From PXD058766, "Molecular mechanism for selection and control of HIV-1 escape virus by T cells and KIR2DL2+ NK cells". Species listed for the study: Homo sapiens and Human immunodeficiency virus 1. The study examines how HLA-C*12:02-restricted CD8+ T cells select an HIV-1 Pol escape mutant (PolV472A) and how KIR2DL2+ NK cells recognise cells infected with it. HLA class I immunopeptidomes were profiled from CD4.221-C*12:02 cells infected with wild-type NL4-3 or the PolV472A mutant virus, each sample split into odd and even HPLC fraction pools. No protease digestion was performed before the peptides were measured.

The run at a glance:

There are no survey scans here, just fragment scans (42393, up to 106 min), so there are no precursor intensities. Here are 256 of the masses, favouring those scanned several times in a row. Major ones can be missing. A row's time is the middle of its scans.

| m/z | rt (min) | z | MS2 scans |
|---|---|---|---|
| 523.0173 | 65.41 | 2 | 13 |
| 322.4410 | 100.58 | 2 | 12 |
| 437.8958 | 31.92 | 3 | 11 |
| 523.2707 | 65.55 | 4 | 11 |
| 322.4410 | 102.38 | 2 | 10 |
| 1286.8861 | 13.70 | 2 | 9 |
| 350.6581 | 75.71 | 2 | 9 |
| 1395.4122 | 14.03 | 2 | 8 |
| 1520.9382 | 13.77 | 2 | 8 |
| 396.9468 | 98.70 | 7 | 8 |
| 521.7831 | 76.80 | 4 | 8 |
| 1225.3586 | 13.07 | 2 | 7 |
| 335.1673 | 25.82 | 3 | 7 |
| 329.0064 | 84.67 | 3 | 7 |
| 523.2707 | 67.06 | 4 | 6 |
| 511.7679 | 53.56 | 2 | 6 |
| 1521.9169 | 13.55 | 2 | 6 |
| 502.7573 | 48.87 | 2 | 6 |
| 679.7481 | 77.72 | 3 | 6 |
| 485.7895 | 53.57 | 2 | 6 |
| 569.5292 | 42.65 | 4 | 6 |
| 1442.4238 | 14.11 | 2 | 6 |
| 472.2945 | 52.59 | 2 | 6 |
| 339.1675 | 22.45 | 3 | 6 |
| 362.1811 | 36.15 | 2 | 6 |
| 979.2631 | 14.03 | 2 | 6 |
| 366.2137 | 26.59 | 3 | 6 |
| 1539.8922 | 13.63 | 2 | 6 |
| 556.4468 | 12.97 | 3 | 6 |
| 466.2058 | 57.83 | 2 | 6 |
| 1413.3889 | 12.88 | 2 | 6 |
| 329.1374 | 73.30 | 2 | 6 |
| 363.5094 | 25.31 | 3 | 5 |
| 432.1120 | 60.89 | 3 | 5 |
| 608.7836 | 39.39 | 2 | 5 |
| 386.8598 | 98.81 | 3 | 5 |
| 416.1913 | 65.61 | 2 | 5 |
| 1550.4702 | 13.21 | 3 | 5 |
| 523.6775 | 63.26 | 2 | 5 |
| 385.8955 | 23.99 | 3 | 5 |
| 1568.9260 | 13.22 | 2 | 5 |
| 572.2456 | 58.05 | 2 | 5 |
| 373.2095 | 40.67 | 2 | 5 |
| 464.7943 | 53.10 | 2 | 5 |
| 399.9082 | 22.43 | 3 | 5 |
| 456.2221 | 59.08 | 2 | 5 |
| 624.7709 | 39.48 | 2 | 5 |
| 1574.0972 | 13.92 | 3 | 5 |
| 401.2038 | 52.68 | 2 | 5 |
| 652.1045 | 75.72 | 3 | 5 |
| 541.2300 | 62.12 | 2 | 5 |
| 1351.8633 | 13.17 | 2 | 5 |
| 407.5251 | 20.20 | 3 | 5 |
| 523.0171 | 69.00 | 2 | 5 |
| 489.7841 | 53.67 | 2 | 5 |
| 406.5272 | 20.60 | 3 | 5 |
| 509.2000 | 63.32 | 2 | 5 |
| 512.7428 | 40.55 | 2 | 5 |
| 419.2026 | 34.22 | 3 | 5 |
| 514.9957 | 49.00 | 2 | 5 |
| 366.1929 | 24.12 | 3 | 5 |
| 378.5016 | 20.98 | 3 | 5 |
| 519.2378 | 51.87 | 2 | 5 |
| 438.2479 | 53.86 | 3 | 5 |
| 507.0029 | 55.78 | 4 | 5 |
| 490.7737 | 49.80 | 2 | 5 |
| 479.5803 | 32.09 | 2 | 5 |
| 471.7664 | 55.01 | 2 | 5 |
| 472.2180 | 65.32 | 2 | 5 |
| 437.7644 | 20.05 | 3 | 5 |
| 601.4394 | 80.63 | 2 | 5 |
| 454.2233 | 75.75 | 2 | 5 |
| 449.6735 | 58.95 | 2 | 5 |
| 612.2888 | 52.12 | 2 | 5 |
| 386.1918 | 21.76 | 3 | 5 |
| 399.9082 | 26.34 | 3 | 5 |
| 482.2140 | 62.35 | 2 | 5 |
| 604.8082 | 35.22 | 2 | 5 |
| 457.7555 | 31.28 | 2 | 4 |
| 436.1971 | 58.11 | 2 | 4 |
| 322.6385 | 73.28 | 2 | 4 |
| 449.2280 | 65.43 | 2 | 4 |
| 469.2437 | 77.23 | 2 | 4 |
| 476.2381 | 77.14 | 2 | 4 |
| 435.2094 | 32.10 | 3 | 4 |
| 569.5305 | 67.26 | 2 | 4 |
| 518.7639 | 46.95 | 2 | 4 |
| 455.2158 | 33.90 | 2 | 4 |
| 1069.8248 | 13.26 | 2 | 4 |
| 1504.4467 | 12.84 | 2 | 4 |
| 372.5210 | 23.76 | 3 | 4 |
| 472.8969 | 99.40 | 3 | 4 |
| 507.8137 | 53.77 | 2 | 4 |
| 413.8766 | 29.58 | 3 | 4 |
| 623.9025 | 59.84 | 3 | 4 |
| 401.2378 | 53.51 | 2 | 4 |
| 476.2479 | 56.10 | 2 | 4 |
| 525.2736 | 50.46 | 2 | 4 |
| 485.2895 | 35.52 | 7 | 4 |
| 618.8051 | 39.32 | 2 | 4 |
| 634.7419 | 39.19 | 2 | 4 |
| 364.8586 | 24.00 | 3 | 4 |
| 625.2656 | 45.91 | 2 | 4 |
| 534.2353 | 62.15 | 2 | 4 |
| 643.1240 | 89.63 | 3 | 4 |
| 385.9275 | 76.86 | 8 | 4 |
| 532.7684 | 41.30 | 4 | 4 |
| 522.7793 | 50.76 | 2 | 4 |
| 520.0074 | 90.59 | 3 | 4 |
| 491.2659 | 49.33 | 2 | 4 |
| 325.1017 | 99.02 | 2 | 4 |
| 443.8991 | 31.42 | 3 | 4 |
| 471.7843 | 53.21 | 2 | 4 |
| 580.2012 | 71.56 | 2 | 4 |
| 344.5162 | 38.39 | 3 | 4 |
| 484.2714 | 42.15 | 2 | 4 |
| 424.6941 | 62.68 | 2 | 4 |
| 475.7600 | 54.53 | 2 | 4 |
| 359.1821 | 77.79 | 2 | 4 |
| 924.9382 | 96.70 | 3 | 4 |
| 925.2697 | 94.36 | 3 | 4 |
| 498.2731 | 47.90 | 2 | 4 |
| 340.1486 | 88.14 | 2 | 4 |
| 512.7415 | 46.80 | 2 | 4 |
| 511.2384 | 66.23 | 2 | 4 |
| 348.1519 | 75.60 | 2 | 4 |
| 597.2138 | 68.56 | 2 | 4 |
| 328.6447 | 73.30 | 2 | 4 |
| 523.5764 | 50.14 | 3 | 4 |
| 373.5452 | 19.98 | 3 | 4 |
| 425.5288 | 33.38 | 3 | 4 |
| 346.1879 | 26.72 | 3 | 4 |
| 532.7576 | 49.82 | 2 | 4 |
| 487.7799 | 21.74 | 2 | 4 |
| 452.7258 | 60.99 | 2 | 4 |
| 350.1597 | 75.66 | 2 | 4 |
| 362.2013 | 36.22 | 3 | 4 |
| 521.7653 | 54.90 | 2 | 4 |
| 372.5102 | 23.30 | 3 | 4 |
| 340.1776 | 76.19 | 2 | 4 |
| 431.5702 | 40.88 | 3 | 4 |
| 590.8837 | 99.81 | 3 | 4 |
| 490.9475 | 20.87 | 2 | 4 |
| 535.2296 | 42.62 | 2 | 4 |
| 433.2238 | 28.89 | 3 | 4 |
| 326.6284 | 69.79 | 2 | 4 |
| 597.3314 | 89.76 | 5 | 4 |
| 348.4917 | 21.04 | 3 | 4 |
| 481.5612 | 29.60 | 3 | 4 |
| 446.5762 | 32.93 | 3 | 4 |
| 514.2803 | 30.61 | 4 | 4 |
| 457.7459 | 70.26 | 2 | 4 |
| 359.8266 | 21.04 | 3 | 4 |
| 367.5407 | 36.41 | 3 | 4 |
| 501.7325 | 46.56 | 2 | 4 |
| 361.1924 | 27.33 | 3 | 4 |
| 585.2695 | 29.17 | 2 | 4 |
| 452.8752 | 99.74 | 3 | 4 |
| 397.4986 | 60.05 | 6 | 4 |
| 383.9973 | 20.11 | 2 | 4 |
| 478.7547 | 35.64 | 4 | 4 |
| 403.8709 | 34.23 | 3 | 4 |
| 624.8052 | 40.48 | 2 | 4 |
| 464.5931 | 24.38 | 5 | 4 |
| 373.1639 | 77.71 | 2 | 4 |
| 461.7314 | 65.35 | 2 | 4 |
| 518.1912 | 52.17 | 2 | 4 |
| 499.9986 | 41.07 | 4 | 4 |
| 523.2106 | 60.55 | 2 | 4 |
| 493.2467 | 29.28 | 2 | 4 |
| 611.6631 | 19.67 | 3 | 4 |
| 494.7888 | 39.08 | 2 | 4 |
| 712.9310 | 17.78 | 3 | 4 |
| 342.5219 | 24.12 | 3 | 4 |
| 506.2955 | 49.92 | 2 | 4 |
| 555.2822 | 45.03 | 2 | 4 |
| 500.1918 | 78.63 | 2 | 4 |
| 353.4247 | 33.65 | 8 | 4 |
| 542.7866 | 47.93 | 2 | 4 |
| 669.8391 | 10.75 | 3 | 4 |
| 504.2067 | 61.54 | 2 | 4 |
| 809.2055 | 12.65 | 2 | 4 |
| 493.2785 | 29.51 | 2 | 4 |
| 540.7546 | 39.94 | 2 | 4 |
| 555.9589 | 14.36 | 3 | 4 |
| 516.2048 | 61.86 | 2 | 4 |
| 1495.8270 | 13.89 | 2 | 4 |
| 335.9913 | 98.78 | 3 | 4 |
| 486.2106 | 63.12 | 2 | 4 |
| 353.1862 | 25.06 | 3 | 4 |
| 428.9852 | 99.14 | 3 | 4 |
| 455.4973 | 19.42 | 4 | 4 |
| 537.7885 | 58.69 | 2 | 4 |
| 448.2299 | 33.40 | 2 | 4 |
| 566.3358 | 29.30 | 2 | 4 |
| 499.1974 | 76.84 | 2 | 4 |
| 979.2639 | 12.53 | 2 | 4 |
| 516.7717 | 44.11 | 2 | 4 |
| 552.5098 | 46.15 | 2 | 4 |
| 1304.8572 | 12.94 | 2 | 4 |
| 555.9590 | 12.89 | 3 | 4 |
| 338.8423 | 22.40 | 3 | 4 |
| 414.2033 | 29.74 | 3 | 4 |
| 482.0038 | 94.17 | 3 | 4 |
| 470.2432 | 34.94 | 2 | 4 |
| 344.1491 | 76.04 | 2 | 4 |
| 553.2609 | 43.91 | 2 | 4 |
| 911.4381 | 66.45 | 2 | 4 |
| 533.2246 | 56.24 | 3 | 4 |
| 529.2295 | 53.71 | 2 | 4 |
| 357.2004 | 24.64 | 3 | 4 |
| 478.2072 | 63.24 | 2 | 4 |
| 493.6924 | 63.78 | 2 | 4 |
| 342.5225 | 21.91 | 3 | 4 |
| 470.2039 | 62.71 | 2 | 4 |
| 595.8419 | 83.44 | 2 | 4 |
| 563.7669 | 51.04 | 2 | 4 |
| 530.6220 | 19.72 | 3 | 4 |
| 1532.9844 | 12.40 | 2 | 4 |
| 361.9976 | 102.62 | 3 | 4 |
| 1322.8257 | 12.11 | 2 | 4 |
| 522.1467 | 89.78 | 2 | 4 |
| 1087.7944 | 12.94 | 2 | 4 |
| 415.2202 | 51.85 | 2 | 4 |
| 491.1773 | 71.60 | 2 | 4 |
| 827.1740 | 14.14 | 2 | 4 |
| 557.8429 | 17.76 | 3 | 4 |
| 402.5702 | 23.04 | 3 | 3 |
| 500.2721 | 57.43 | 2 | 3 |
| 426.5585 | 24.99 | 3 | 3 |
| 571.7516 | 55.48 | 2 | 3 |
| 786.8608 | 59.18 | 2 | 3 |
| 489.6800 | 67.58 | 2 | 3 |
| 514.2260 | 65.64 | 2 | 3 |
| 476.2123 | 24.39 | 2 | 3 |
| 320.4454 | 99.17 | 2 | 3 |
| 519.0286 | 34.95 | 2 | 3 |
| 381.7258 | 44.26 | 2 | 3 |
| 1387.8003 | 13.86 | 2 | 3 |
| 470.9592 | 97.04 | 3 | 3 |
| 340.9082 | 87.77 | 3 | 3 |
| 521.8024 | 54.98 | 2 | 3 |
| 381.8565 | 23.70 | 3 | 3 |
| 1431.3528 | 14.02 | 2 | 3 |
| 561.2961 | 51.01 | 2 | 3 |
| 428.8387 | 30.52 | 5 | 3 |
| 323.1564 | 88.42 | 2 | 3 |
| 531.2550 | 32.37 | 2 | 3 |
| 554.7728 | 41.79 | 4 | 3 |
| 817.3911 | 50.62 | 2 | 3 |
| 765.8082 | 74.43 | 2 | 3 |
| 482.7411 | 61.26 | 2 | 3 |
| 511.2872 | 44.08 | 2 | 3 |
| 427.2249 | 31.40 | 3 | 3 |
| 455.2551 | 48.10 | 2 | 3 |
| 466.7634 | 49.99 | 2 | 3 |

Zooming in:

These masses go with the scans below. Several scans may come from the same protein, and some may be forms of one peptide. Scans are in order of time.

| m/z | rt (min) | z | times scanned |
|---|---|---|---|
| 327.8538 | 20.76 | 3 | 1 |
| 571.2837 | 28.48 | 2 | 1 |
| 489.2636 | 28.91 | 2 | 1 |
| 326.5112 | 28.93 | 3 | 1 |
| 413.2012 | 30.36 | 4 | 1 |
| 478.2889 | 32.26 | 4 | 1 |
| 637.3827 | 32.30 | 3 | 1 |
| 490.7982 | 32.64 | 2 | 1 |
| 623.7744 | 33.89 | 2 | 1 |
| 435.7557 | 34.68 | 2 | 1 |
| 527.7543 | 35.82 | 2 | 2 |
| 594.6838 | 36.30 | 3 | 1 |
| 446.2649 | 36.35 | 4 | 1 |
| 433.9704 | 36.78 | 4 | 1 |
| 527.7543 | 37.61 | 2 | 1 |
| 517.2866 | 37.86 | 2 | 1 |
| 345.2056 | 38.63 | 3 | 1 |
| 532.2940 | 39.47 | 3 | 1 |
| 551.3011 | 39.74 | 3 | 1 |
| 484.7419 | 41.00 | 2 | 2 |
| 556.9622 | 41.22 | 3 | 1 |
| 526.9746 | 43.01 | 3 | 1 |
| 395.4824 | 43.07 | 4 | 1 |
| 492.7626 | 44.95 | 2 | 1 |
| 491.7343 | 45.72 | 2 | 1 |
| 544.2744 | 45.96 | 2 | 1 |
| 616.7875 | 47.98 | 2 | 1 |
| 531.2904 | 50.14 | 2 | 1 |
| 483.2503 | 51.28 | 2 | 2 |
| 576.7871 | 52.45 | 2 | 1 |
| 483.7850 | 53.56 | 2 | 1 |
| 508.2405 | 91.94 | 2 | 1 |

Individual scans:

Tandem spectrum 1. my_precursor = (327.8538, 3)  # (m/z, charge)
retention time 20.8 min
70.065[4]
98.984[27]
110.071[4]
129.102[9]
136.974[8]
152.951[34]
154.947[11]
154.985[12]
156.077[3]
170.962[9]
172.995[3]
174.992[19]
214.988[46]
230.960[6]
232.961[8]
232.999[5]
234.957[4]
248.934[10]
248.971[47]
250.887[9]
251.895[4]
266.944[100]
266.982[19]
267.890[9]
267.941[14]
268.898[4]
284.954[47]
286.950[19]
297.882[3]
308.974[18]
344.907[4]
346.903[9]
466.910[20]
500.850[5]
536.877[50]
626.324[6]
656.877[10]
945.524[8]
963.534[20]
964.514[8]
Identified fragments: {"70.07": "immonium P", "110.07": "immonium H", "156.08": "y1", "626.32": "y6"}
Candidates:
  QVKPSGKTH, 80%
  something else, 20%

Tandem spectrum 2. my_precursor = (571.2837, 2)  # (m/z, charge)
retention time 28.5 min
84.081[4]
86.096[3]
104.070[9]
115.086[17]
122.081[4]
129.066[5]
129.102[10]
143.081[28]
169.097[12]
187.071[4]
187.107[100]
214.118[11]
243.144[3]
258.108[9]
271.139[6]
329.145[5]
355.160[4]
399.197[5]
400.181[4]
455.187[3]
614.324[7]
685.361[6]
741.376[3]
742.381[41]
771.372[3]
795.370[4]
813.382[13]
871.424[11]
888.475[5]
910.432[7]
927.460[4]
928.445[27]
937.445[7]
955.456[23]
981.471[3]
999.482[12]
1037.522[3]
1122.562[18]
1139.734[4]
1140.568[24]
Identified fragments: {"115.09": "a2", "129.07": "internal AG", "143.08": "b2", "169.10": "y2-H2O", "187.07": "internal GE", "187.11": "y2", "214.12": "b3", "243.14": "a4", "258.11": "internal AGE", "271.14": "b4", "329.15": "internal AAGE", "400.18": "b5", "614.32": "y6", "685.36": "y7", "742.38": "y8", "771.37": "b9", "871.42": "y9", "910.43": "y10-H2O", "927.46": "a11", "928.45": "y10", "937.45": "b11-H2O", "955.46": "b11", "981.47": "y11-H2O", "999.48": "y11"}
Candidates:
  AAAGEGARSPSPA, 99%

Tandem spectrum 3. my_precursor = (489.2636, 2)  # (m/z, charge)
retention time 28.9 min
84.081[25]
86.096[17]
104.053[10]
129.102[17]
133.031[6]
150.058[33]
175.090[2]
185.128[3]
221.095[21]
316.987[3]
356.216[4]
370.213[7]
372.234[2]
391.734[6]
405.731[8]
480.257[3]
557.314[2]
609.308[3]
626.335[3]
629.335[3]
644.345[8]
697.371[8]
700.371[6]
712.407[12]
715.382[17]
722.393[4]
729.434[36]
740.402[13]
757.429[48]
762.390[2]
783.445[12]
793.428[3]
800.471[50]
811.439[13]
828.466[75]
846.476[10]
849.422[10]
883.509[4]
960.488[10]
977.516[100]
Identified fragments: {"84.08": "immonium K-NH3", "86.10": "immonium L/I", "104.05": "immonium M", "150.06": "y1", "185.13": "internal LA", "221.10": "y2", "370.21": "b7-H2O++", "372.23": "b3", "405.73": "b8-H2O++", "480.26": "prec-H2O++", "557.31": "b5", "626.34": "b6-H2O", "644.35": "b6", "729.43": "a7", "740.40": "b7-NH3", "757.43": "b7", "762.39": "y7", "800.47": "a8", "811.44": "b8-NH3", "828.47": "b8", "849.42": "y8", "977.52": "prec"}
Candidates:
  KSRQGSLAM, 99%

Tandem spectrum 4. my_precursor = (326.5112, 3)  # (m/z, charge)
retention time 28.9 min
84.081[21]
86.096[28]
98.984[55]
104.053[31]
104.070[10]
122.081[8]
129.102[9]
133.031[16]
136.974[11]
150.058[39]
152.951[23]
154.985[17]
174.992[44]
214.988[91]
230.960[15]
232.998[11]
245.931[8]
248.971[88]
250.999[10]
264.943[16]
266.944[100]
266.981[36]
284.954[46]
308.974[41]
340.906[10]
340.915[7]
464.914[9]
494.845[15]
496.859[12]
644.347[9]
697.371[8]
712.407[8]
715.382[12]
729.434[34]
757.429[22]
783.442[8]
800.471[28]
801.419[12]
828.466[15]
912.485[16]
Same neutral mass as scan 3, in a different charge state and at about the same time. The peaks in common include that scan's b6, b7, b8 and y1.
Identified fragments: {"84.08": "immonium K-NH3", "86.10": "immonium L/I", "104.05": "immonium M", "150.06": "y1", "644.35": "b6", "729.43": "a7", "757.43": "b7", "800.47": "a8", "828.47": "b8"}
Candidates:
  KSRQGSLAM, 90%

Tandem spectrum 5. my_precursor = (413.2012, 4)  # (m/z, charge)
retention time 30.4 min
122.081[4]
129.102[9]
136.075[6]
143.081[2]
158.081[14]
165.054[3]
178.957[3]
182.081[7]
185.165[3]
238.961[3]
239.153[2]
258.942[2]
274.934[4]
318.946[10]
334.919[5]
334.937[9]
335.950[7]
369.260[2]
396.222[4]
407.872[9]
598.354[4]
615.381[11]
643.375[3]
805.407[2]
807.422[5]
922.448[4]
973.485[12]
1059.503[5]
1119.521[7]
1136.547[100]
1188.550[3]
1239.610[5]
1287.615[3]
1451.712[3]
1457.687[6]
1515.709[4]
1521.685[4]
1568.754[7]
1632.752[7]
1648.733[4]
Identified fragments: {"136.08": "immonium Y", "922.45": "y7", "1059.50": "y8", "1188.55": "y9", "1287.62": "y10", "1457.69": "y12-CH4SO", "1521.69": "y12"}
Candidates:
  KSM[Oxidation]VEHYYRNVHA, 90%

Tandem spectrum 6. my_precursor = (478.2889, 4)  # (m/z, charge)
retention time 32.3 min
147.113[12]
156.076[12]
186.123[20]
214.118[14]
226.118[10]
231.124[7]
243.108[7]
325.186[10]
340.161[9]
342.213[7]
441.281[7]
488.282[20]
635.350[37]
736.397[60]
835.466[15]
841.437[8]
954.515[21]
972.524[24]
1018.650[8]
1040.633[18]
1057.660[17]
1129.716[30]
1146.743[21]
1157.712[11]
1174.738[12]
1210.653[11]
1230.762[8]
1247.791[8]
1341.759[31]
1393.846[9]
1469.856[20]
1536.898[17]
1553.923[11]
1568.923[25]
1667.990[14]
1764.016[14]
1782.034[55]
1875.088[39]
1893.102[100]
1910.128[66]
Identified fragments: {"147.11": "y1", "186.12": "internal NV-CO", "214.12": "internal NV", "226.12": "b2-NH3", "243.11": "internal NQ", "325.19": "b3-NH3", "342.21": "b3", "441.28": "b4", "488.28": "y4", "635.35": "y5", "736.40": "y6", "835.47": "y7", "954.52": "y8-H2O", "972.52": "y8", "1057.66": "b9-H2O", "1146.74": "a10", "1157.71": "b10-NH3", "1174.74": "b10", "1341.76": "y11", "1469.86": "y12", "1536.90": "b13", "1568.92": "y13", "1667.99": "y14", "1764.02": "b15", "1782.03": "y15", "1910.13": "prec"}
Candidates:
  KNVVKIQKHVTFNQVK, 99%

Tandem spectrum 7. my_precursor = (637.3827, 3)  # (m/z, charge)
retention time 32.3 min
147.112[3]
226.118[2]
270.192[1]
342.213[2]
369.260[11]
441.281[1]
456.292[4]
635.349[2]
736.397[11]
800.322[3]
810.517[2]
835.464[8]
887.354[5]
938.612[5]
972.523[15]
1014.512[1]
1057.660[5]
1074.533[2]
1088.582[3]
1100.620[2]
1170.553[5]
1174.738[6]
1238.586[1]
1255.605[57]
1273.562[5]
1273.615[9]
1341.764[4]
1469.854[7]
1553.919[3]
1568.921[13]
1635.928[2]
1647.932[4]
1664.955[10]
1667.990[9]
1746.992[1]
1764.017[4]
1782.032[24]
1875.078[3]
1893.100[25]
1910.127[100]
Same neutral mass as scan 6, in a different charge state and at about the same time. Recurring here: that scan's y6, y7, y8, y11, y12, y13, y14 and y15.
Identified fragments: {"147.11": "y1", "226.12": "b2-NH3", "342.21": "b3", "441.28": "b4", "635.35": "y5", "736.40": "y6", "810.52": "b7", "835.46": "y7", "938.61": "b8", "972.52": "y8", "1057.66": "b9-H2O", "1100.62": "y9", "1174.74": "b10", "1341.76": "y11", "1469.85": "y12", "1568.92": "y13", "1647.93": "b14-NH3", "1664.96": "b14", "1667.99": "y14", "1746.99": "b15-NH3", "1764.02": "b15", "1782.03": "y15", "1910.13": "prec"}
Candidates:
  KNVVKIQKHVTFNQVK, 99%

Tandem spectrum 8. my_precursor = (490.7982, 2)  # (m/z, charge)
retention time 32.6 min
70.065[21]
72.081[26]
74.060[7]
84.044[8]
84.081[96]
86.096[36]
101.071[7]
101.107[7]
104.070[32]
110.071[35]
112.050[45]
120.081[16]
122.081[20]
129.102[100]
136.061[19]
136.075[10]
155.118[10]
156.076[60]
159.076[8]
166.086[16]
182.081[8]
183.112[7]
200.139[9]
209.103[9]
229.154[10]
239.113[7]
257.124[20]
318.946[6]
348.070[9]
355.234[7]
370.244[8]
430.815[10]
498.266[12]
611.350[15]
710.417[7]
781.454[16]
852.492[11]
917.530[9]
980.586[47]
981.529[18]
Identified fragments: {"72.08": "immonium V", "74.06": "immonium T", "84.04": "immonium Q-NH3", "84.08": "immonium K-NH3", "86.10": "immonium L/I", "101.07": "immonium Q", "101.11": "a1", "110.07": "immonium H", "156.08": "y1", "183.11": "b2-NH3", "200.14": "b2", "239.11": "y2-H2O", "257.12": "y2", "355.23": "internal IIQ", "370.24": "b4", "498.27": "y4", "611.35": "y5", "710.42": "y6", "781.45": "y7", "852.49": "y8", "980.59": "prec"}
Candidates:
  KAAVIIQTH, 99%

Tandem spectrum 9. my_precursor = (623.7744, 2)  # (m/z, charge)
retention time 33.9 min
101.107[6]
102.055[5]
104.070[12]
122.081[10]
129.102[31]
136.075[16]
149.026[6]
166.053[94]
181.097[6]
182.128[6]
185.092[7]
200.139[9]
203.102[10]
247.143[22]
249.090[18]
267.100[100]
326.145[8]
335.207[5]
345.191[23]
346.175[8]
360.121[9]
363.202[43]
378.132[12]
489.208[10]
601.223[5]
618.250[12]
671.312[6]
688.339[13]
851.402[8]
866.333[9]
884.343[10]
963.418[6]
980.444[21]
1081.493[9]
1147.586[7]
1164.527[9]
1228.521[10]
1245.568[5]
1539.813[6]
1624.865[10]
Identified fragments: {"101.11": "a1", "102.06": "immonium E", "136.08": "immonium Y", "166.05": "y1", "182.13": "b2-H2O", "200.14": "b2", "203.10": "y2-CH4SO", "249.09": "y2-H2O", "267.10": "y2", "326.15": "internal PNN", "335.21": "a3", "345.19": "b3-H2O", "346.18": "b3-NH3", "363.20": "b3", "378.13": "y3-H2O", "489.21": "internal YPNN", "618.25": "internal PNNYE", "671.31": "b6-NH3", "688.34": "b6", "851.40": "b7", "866.33": "y7-H2O", "884.34": "y7", "963.42": "b8-NH3", "980.44": "b8", "1081.49": "b9"}
Candidates:
  KAYPNNYETM[Oxidation], 99%

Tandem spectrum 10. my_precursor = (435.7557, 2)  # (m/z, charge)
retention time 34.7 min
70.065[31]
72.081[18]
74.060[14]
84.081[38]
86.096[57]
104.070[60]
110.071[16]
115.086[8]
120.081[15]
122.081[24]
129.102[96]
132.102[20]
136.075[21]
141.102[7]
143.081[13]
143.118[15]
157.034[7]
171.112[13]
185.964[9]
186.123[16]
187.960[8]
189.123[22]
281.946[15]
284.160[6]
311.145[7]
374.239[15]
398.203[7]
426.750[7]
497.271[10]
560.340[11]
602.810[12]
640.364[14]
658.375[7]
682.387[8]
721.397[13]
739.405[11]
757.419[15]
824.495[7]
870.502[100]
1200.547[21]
Identified fragments: {"72.08": "immonium V", "84.08": "immonium K-NH3", "86.10": "immonium L/I", "132.10": "y1", "171.11": "y2-H2O", "189.12": "y2", "374.24": "y4", "398.20": "b4", "426.75": "prec-H2O++", "497.27": "b5", "560.34": "y6", "682.39": "b7", "721.40": "b8-H2O", "739.41": "b8", "870.50": "prec"}
Candidates:
  [Gln->pyro-Glu]-QAKSVGKGL, 99%

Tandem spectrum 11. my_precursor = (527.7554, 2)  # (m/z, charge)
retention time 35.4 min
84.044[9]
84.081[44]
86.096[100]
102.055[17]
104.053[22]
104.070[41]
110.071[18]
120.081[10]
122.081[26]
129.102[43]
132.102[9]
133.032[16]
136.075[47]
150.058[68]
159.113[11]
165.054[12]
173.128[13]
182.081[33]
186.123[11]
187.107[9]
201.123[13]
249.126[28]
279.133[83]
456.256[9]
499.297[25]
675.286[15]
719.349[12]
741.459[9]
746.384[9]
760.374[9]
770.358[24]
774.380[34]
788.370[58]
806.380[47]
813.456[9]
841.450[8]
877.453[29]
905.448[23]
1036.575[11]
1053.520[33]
Identified fragments: {"86.10": "immonium L/I", "104.05": "immonium M", "150.06": "y1", "173.13": "a2", "201.12": "b2", "249.13": "y2", "719.35": "b6", "788.37": "b7-H2O", "806.38": "b7", "841.45": "b8-CH4SO", "877.45": "a8", "905.45": "b8"}
Candidates:
  LSM[Oxidation]RNTSVM, 98%

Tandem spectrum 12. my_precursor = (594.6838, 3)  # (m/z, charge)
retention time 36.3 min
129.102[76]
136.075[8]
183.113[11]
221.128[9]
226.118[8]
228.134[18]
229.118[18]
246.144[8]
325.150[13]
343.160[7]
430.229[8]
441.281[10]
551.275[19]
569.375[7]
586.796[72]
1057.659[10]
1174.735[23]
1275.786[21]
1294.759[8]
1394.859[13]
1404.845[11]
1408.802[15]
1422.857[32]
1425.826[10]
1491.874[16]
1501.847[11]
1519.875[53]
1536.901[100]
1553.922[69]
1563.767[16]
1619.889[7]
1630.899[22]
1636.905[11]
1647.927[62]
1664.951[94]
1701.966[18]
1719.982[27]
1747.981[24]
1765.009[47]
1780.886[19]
Against scan 7, the neutral mass is about 128.10 Da lighter. Recurring here: scan 7's b4, b10 and b14.
Identified fragments: {"226.12": "b2-NH3", "228.13": "y2-H2O", "229.12": "y2-NH3", "246.14": "y2", "343.16": "y3-NH3", "441.28": "b4", "569.38": "b5", "1057.66": "b9-H2O", "1174.74": "b10", "1275.79": "b11", "1394.86": "a12", "1404.85": "b12-H2O", "1422.86": "b12", "1519.88": "b13-NH3", "1536.90": "b13", "1636.91": "y14-NH3", "1647.93": "b14-NH3", "1664.95": "b14"}
Candidates:
  KNVVKIQKHVTFNQV, 99%

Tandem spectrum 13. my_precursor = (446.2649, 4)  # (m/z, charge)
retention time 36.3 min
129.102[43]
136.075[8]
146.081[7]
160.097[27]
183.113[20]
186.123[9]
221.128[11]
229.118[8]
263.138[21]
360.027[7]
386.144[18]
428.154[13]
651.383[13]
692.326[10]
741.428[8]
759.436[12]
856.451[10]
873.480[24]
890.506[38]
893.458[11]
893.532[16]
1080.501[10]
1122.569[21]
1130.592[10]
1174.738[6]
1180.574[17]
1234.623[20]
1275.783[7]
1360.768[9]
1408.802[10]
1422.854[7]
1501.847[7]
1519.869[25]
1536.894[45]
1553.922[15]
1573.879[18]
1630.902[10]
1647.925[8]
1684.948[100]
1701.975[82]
The same neutral mass as scan 12, at another charge and at about the same time. Shared peaks include that scan's b10, b11, b12 and b13.
Identified fragments: {"229.12": "y2-NH3", "1174.74": "b10", "1275.78": "b11", "1422.85": "b12", "1519.87": "b13-NH3", "1536.89": "b13", "1647.93": "b14-NH3"}
Candidates:
  KNVVKIQKHVTFNQV, 90%

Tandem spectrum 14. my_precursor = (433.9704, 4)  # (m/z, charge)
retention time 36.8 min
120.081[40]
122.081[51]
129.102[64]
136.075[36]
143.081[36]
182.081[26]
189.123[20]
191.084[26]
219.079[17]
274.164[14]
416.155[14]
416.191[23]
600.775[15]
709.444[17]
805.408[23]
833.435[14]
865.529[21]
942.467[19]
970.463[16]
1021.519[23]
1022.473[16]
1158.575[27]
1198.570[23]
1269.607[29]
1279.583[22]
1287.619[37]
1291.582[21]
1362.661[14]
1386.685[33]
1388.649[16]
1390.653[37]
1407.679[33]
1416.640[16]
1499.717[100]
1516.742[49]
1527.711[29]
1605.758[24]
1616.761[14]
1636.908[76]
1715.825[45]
Identified fragments: {"136.08": "immonium Y", "189.12": "y2", "1021.52": "y8", "1158.58": "y9", "1269.61": "y10-H2O", "1287.62": "y10", "1291.58": "b10-NH3", "1386.69": "y11", "1390.65": "b11-NH3", "1407.68": "b11", "1499.72": "y12-H2O", "1527.71": "b12-NH3"}
Candidates:
  KSMVEHYYRNVHAV, 90%

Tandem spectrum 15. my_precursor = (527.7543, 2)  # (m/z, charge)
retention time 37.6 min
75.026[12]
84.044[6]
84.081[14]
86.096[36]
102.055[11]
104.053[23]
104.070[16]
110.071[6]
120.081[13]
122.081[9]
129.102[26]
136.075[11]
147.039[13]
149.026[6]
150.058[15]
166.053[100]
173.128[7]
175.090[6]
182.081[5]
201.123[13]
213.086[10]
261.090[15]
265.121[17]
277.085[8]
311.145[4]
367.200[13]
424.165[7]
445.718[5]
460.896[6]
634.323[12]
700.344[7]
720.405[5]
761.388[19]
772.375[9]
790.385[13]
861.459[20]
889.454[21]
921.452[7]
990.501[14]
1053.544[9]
Identified fragments: {"86.10": "immonium L/I", "102.06": "y1-CH4SO", "104.05": "immonium M", "166.05": "y1", "173.13": "a2", "201.12": "b2", "265.12": "y2", "772.38": "b7-H2O", "790.39": "b7", "861.46": "a8", "889.45": "b8"}
Candidates:
  LSMRNTSVM[Oxidation], 90%

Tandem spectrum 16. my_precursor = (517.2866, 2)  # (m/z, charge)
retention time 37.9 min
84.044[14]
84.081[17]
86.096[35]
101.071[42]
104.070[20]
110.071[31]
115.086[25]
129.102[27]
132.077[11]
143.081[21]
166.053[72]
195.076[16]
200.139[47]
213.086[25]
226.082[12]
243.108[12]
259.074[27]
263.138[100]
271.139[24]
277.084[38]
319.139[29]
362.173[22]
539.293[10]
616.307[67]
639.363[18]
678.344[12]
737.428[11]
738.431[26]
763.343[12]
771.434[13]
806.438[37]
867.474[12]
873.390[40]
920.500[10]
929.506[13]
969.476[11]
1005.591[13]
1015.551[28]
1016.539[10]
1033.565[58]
Identified fragments: {"84.08": "immonium K-NH3", "86.10": "immonium L/I", "200.14": "a2", "263.14": "y2", "678.34": "y6", "771.43": "b7", "806.44": "y7", "1033.57": "prec"}
Candidates:
  NLKDKTAPF, 90%

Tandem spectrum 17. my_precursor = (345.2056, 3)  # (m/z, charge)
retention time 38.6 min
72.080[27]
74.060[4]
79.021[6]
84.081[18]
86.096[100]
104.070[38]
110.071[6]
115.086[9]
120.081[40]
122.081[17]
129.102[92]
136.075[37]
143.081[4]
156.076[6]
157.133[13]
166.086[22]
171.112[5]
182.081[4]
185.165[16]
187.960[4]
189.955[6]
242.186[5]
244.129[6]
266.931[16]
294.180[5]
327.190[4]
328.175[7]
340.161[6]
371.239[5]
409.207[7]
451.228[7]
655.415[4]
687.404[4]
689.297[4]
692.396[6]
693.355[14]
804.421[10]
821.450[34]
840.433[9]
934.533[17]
Identified fragments: {"72.08": "immonium V", "84.08": "immonium K-NH3", "86.10": "immonium L/I", "120.08": "immonium F", "166.09": "y1", "185.17": "a2", "242.19": "internal IK", "244.13": "internal DK", "294.18": "y2", "409.21": "y3", "693.36": "y6", "804.42": "y7-NH3", "821.45": "y7", "934.53": "y8"}
Candidates:
  VIKGNIDKF, 99%

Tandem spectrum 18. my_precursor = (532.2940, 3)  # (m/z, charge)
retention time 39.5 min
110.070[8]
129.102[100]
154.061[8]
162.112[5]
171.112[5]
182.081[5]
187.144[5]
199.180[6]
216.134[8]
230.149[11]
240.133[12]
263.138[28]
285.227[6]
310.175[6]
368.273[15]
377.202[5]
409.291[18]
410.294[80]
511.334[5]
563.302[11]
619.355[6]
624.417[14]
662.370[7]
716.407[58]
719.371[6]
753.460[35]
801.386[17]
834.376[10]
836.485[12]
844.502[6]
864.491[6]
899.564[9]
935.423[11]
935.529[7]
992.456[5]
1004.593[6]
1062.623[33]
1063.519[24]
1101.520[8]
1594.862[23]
Identified fragments: {"230.15": "a2", "240.13": "b2-H2O", "377.20": "y3", "563.30": "y5", "662.37": "y6", "719.37": "b6", "1004.59": "y9", "1594.86": "prec"}
Candidates:
  KEFEGKTLVSVTKE, 90%

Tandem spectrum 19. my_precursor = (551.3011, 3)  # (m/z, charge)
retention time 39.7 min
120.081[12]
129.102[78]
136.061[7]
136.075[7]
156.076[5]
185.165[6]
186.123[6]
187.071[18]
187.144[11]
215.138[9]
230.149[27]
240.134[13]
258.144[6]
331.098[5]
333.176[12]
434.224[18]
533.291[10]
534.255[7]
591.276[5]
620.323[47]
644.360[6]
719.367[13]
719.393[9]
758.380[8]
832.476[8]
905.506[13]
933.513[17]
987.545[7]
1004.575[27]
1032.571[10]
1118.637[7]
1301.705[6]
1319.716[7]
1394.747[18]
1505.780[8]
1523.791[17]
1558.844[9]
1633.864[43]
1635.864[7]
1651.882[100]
Against scan 18, the neutral mass is about 57.02 Da heavier. Recurring here: that scan's b6. Moved by the same mass: that scan's y3 to 434.22 (y4 here), y5 to 620.32 (y6 here), y6 to 719.39 (y7 here).
Identified fragments: {"120.08": "immonium F", "186.12": "internal GK", "187.07": "y2-H2O", "187.14": "internal TL-CO", "215.14": "internal TL", "230.15": "a2", "240.13": "b2-H2O", "258.14": "b2", "333.18": "y3", "434.22": "y4", "533.29": "y5", "534.26": "b4", "591.28": "b5", "620.32": "y6", "719.37": "b6", "719.39": "y7", "832.48": "y8", "1004.58": "a9", "1032.57": "b9", "1118.64": "y11", "1301.71": "b12-H2O", "1319.72": "b12", "1394.75": "y13", "1505.78": "y14-H2O", "1523.79": "y14", "1558.84": "b14-H2O", "1651.88": "prec"}
Candidates:
  KEFEGKTLVSVTKEG, 99%

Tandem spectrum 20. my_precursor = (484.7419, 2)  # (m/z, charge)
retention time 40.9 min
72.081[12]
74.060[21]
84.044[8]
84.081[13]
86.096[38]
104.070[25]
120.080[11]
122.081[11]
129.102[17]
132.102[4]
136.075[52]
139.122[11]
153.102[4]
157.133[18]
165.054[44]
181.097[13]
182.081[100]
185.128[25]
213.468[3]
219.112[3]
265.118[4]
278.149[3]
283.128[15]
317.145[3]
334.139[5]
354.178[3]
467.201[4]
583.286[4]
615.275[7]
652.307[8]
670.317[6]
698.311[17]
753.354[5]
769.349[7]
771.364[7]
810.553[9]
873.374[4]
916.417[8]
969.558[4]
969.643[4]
Identified fragments: no ion series assigned
Candidates: not identified

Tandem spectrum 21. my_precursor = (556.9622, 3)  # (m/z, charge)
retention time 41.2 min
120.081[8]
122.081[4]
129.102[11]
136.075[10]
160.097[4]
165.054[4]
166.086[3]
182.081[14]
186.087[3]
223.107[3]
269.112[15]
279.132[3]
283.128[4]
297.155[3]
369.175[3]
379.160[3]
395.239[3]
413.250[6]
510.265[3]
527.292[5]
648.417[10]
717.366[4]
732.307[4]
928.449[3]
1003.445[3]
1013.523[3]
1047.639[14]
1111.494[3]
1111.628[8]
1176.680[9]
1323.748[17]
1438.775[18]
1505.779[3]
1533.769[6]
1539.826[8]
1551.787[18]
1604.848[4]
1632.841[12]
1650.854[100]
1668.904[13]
Identified fragments: {"120.08": "immonium F", "648.42": "y5", "1003.45": "b8-H2O", "1047.64": "y8", "1176.68": "y9", "1323.75": "y10", "1438.78": "y11", "1533.77": "b12-H2O", "1539.83": "y12", "1551.79": "b12"}
Candidates:
  ETDFEKRDFRKVV, 99%

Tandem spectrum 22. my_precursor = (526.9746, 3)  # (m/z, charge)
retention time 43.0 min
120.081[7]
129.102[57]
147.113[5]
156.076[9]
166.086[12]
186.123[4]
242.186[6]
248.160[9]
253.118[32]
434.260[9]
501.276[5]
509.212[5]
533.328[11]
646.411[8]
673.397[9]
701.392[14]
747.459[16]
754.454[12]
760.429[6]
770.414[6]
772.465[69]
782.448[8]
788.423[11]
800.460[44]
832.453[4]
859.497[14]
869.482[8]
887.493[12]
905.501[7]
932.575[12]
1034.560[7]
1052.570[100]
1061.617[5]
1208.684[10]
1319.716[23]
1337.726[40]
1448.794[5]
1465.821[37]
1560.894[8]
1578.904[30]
Identified fragments: {"120.08": "immonium F", "129.10": "y1-H2O", "147.11": "y1", "242.19": "b2", "248.16": "y2", "434.26": "y4", "533.33": "y5", "646.41": "y6", "747.46": "y7", "832.45": "b7", "932.58": "y9", "1061.62": "y10", "1208.68": "y11", "1319.72": "y12-H2O", "1337.73": "y12", "1448.79": "y13-NH3", "1465.82": "y13", "1578.90": "prec"}
Candidates:
  LKEFEGKTLVSVTK, 99%

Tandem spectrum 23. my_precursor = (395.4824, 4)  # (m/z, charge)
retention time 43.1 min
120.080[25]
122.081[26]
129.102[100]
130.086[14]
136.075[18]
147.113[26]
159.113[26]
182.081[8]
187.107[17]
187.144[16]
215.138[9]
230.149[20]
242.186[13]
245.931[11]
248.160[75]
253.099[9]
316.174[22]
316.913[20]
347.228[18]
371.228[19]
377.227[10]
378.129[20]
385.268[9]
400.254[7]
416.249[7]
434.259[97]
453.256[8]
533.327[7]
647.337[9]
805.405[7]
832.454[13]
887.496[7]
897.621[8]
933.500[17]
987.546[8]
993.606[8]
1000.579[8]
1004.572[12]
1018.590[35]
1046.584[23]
The same neutral mass as scan 22, at another charge and at about the same time. The peaks in common include scan 22's b2, b7, y1, y2, y4 and y5.
Identified fragments: {"120.08": "immonium F", "129.10": "y1-H2O", "130.09": "y1-NH3", "147.11": "y1", "159.11": "internal VS-CO", "187.11": "internal VS", "187.14": "internal TL-CO", "215.14": "internal TL", "230.15": "y2-H2O", "242.19": "b2", "248.16": "y2", "347.23": "y3", "371.23": "b3", "400.25": "internal GKTL", "416.25": "y4-H2O", "434.26": "y4", "533.33": "y5", "647.34": "b5", "832.45": "b7", "933.50": "b8", "1018.59": "a9", "1046.58": "b9"}
Candidates:
  LKEFEGKTLVSVTK, 99%

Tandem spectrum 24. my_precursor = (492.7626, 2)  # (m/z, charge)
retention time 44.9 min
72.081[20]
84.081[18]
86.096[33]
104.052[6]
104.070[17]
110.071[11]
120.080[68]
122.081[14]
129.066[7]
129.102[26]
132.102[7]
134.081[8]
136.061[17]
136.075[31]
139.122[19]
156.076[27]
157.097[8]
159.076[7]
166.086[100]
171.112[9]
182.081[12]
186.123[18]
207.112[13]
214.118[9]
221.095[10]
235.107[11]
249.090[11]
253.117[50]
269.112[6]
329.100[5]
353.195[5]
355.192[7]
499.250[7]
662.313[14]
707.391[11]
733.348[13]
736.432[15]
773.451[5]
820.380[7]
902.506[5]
Identified fragments: {"72.08": "immonium V", "86.10": "immonium L/I", "104.05": "immonium M", "110.07": "immonium H", "156.08": "y1", "221.10": "a2", "249.09": "b2", "736.43": "y7"}
Candidates:
  M[Oxidation]TPTVIAVH, 85%
  something else, 15%

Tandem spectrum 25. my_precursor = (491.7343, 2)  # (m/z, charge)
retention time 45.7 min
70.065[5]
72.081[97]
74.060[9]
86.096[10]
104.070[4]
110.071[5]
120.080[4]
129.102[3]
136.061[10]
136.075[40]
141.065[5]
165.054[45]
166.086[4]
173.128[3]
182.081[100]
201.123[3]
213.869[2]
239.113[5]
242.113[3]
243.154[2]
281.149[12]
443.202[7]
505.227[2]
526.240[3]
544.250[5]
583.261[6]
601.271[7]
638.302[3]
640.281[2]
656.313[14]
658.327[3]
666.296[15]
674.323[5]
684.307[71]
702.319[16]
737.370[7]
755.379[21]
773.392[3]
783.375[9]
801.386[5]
Identified fragments: {"72.08": "immonium V", "74.06": "immonium T", "110.07": "immonium H", "120.08": "immonium F", "136.08": "immonium Y", "173.13": "internal TV-CO", "182.08": "y1", "201.12": "internal TV", "239.11": "b2", "281.15": "y2", "443.20": "b4", "526.24": "b5-H2O", "544.25": "b5", "583.26": "b6-H2O", "601.27": "b6", "674.32": "a7", "684.31": "b7-H2O", "702.32": "b7", "773.39": "a8", "783.38": "b8-H2O", "801.39": "b8"}
Candidates:
  HTGFTGTVY, 99%

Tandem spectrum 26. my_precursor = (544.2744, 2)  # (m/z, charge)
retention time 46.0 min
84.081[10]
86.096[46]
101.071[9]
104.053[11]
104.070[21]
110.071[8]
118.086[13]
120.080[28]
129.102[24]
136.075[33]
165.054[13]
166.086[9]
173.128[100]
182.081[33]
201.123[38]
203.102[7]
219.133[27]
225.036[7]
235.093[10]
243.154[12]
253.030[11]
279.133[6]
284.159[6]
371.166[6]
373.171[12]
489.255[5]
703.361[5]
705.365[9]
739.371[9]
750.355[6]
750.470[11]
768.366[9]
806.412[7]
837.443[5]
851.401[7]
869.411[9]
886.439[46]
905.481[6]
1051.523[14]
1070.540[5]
Identified fragments: {"118.09": "y1", "120.08": "immonium F", "136.08": "immonium Y", "201.12": "y2-H2O", "219.13": "y2", "750.36": "b6-H2O", "768.37": "b6", "851.40": "b7-H2O", "869.41": "b7"}
Candidates:
  YAREFTTTV, 90%

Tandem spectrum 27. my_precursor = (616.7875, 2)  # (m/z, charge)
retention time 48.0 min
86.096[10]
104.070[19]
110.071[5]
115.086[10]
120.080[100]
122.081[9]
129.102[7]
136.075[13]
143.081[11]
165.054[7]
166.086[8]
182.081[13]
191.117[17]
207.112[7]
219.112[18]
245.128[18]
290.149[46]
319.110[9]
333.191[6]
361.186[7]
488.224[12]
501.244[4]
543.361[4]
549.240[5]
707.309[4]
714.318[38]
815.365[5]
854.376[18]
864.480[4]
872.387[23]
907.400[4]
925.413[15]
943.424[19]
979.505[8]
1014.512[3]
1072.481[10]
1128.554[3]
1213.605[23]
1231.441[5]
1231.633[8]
Identified fragments: {"110.07": "immonium H", "115.09": "a2", "120.08": "immonium F", "143.08": "b2", "166.09": "y1", "191.12": "internal AF-CO", "219.11": "internal AF", "290.15": "b3", "333.19": "a4", "361.19": "b4", "488.22": "y4", "501.24": "b6-H2O", "549.24": "internal PEHGQ", "714.32": "y6", "815.37": "y7", "854.38": "y8-H2O", "872.39": "y8", "925.41": "y9-H2O", "943.42": "y9", "1072.48": "y10-H2O"}
Candidates:
  AAFAGTPEHGQF, 99%

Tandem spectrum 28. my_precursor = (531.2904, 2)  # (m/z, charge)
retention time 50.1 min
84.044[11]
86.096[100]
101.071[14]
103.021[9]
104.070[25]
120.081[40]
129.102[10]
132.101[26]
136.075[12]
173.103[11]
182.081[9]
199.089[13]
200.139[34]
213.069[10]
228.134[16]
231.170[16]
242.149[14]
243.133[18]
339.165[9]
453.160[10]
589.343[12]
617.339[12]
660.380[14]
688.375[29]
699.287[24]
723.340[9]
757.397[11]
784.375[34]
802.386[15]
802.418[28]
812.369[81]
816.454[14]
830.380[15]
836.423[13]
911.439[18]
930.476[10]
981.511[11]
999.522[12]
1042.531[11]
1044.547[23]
Identified fragments: {"84.04": "immonium E-H2O", "86.10": "immonium L/I", "101.07": "immonium Q", "120.08": "immonium F", "132.10": "y1", "242.15": "y2-H2O", "243.13": "y2-NH3", "589.34": "a5", "617.34": "b5", "660.38": "a6", "688.38": "b6", "802.42": "b7", "930.48": "b8"}
Candidates:
  FARELANQL, 90%

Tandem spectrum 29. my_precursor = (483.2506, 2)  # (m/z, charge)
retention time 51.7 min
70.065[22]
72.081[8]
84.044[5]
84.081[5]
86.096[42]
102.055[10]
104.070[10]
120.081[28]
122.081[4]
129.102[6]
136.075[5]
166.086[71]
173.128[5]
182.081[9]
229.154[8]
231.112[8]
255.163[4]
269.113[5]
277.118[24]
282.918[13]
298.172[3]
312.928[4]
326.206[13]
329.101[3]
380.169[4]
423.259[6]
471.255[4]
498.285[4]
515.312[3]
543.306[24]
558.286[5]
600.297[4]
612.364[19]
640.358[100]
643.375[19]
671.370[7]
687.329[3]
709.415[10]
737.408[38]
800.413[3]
Identified fragments: {"84.04": "immonium E-H2O", "84.08": "immonium K-NH3", "86.10": "immonium L/I", "102.06": "immonium E", "120.08": "immonium F", "166.09": "y1", "173.13": "a2", "277.12": "y2-H2O", "558.29": "b6", "643.38": "a7", "671.37": "b7", "800.41": "b8"}
Candidates:
  LSKGDGLEF, 90%

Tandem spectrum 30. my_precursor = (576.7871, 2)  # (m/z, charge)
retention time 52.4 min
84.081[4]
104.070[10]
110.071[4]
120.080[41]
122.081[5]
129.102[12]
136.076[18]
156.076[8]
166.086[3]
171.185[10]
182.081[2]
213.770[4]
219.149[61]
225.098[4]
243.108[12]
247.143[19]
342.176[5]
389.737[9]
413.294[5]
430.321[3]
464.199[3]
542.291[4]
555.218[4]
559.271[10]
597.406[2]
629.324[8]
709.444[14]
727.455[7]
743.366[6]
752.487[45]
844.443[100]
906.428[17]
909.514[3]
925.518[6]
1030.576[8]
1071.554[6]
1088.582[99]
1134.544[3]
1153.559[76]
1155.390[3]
Identified fragments: {"110.07": "immonium H", "120.08": "immonium F", "136.08": "immonium Y", "156.08": "y1", "219.15": "a2", "225.10": "y2-H2O", "243.11": "y2", "247.14": "b2", "342.18": "y3", "542.29": "y5", "629.32": "y6", "743.37": "y7", "906.43": "y8"}
Candidates:
  FVYNSSLVSH, 99%

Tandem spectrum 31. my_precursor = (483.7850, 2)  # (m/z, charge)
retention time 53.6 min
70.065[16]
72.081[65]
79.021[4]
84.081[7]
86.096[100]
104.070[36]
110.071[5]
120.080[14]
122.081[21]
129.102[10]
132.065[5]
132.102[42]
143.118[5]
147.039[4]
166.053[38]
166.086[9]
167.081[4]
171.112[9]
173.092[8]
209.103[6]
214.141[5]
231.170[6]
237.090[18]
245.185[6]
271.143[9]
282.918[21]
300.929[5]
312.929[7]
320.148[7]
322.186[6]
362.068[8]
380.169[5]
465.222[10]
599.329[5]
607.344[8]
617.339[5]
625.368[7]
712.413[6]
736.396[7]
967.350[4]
Identified fragments: no ion series assigned
Candidates: unidentified

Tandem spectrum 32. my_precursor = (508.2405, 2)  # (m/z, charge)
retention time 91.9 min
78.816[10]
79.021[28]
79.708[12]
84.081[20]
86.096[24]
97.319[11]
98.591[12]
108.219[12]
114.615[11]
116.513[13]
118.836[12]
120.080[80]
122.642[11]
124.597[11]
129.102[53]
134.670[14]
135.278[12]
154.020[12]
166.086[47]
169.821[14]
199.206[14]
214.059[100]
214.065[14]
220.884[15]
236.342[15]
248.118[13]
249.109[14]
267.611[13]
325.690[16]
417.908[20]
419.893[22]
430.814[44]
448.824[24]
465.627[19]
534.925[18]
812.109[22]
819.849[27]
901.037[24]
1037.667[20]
Identified fragments: no ion series assigned
Candidates: no reliable match

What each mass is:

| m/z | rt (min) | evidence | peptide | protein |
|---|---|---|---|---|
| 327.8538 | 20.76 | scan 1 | QVKPSGKTH (uncertain) | TCOF1, if the peptide is right |
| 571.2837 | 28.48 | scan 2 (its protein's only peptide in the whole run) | AAAGEGARSPSPA | NIPA1 (rests on one peptide) |
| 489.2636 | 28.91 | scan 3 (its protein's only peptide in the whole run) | KSRQGSLAM | SPN (rests on one peptide) |
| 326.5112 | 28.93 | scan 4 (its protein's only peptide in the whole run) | KSRQGSLAM | SPN (rests on one peptide) |
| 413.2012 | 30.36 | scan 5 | KSM[Oxidation]VEHYYRNVHA | RAB33A |
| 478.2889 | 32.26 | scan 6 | KNVVKIQKHVTFNQVK | WARS1 |
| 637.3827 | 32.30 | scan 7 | KNVVKIQKHVTFNQVK | WARS1 |
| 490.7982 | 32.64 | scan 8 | KAAVIIQTH | ASPM |
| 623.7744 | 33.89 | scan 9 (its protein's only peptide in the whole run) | KAYPNNYETM[Oxidation] | CTR9 (rests on one peptide) |
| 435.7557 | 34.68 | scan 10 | [Gln->pyro-Glu]-QAKSVGKGL | TCOF1 |
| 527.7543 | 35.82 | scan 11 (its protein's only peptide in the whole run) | LSM[Oxidation]RNTSVM | BNIP3 (rests on one peptide) |
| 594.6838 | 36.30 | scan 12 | KNVVKIQKHVTFNQV | WARS1 |
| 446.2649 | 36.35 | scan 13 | KNVVKIQKHVTFNQV | WARS1 |
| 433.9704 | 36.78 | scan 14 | KSMVEHYYRNVHAV | RAB33A |
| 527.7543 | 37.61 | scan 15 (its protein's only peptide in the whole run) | LSMRNTSVM[Oxidation] | BNIP3 (rests on one peptide) |
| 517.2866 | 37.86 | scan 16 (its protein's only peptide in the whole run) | NLKDKTAPF | SPAG1 (rests on one peptide) |
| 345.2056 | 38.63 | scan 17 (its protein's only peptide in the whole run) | VIKGNIDKF | CLCN7 (rests on one peptide) |
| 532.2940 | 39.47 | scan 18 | KEFEGKTLVSVTKE | HSP90AA1 (or a close relative) |
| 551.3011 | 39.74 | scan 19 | KEFEGKTLVSVTKEG | HSP90AA1 |
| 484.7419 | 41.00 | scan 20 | unknown | - |
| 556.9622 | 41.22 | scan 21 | ETDFEKRDFRKVV | DNAJC7 |
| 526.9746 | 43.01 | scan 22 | LKEFEGKTLVSVTK | HSP90AA1 (or a close relative) |
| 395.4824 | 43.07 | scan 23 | LKEFEGKTLVSVTK | HSP90AA1 (or a close relative) |
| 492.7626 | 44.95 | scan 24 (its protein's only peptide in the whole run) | M[Oxidation]TPTVIAVH | C3 (rests on one peptide) |
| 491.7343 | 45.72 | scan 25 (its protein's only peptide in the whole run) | HTGFTGTVY | INTS9 (rests on one peptide) |
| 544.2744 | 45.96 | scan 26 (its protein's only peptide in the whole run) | YAREFTTTV | AARSD1 (rests on one peptide) |
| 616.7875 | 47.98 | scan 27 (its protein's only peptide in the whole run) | AAFAGTPEHGQF | GPS2 (rests on one peptide) |
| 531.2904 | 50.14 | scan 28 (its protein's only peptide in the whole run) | FARELANQL | DHRS13 (rests on one peptide) |
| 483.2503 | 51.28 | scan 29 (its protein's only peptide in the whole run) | LSKGDGLEF | CHEK1 (rests on one peptide) |
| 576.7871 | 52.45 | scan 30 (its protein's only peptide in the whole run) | FVYNSSLVSH | ZSCAN12 (rests on one peptide) |
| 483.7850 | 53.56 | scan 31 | unknown | - |
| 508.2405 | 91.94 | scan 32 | unknown | - |

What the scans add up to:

- Scans 5 and 14: 2 peptides of Ras-related protein Rab-33A (RAB33A, Q14088). These scans cover residues 100-113 of its 237 residues.
- Scans 6, 7, 12 and 13: 2 peptides of Tryptophan--tRNA ligase, cytoplasmic (WARS1, P23381). These scans cover residues 249-264 of its 471 residues.
- Scans 18, 19, 22 and 23: 3 peptides of Heat shock protein HSP 90-alpha (HSP90AA1, P07900). These scans cover residues 533-548 of its 732 residues. 2 of the peptides could also come from a close relative.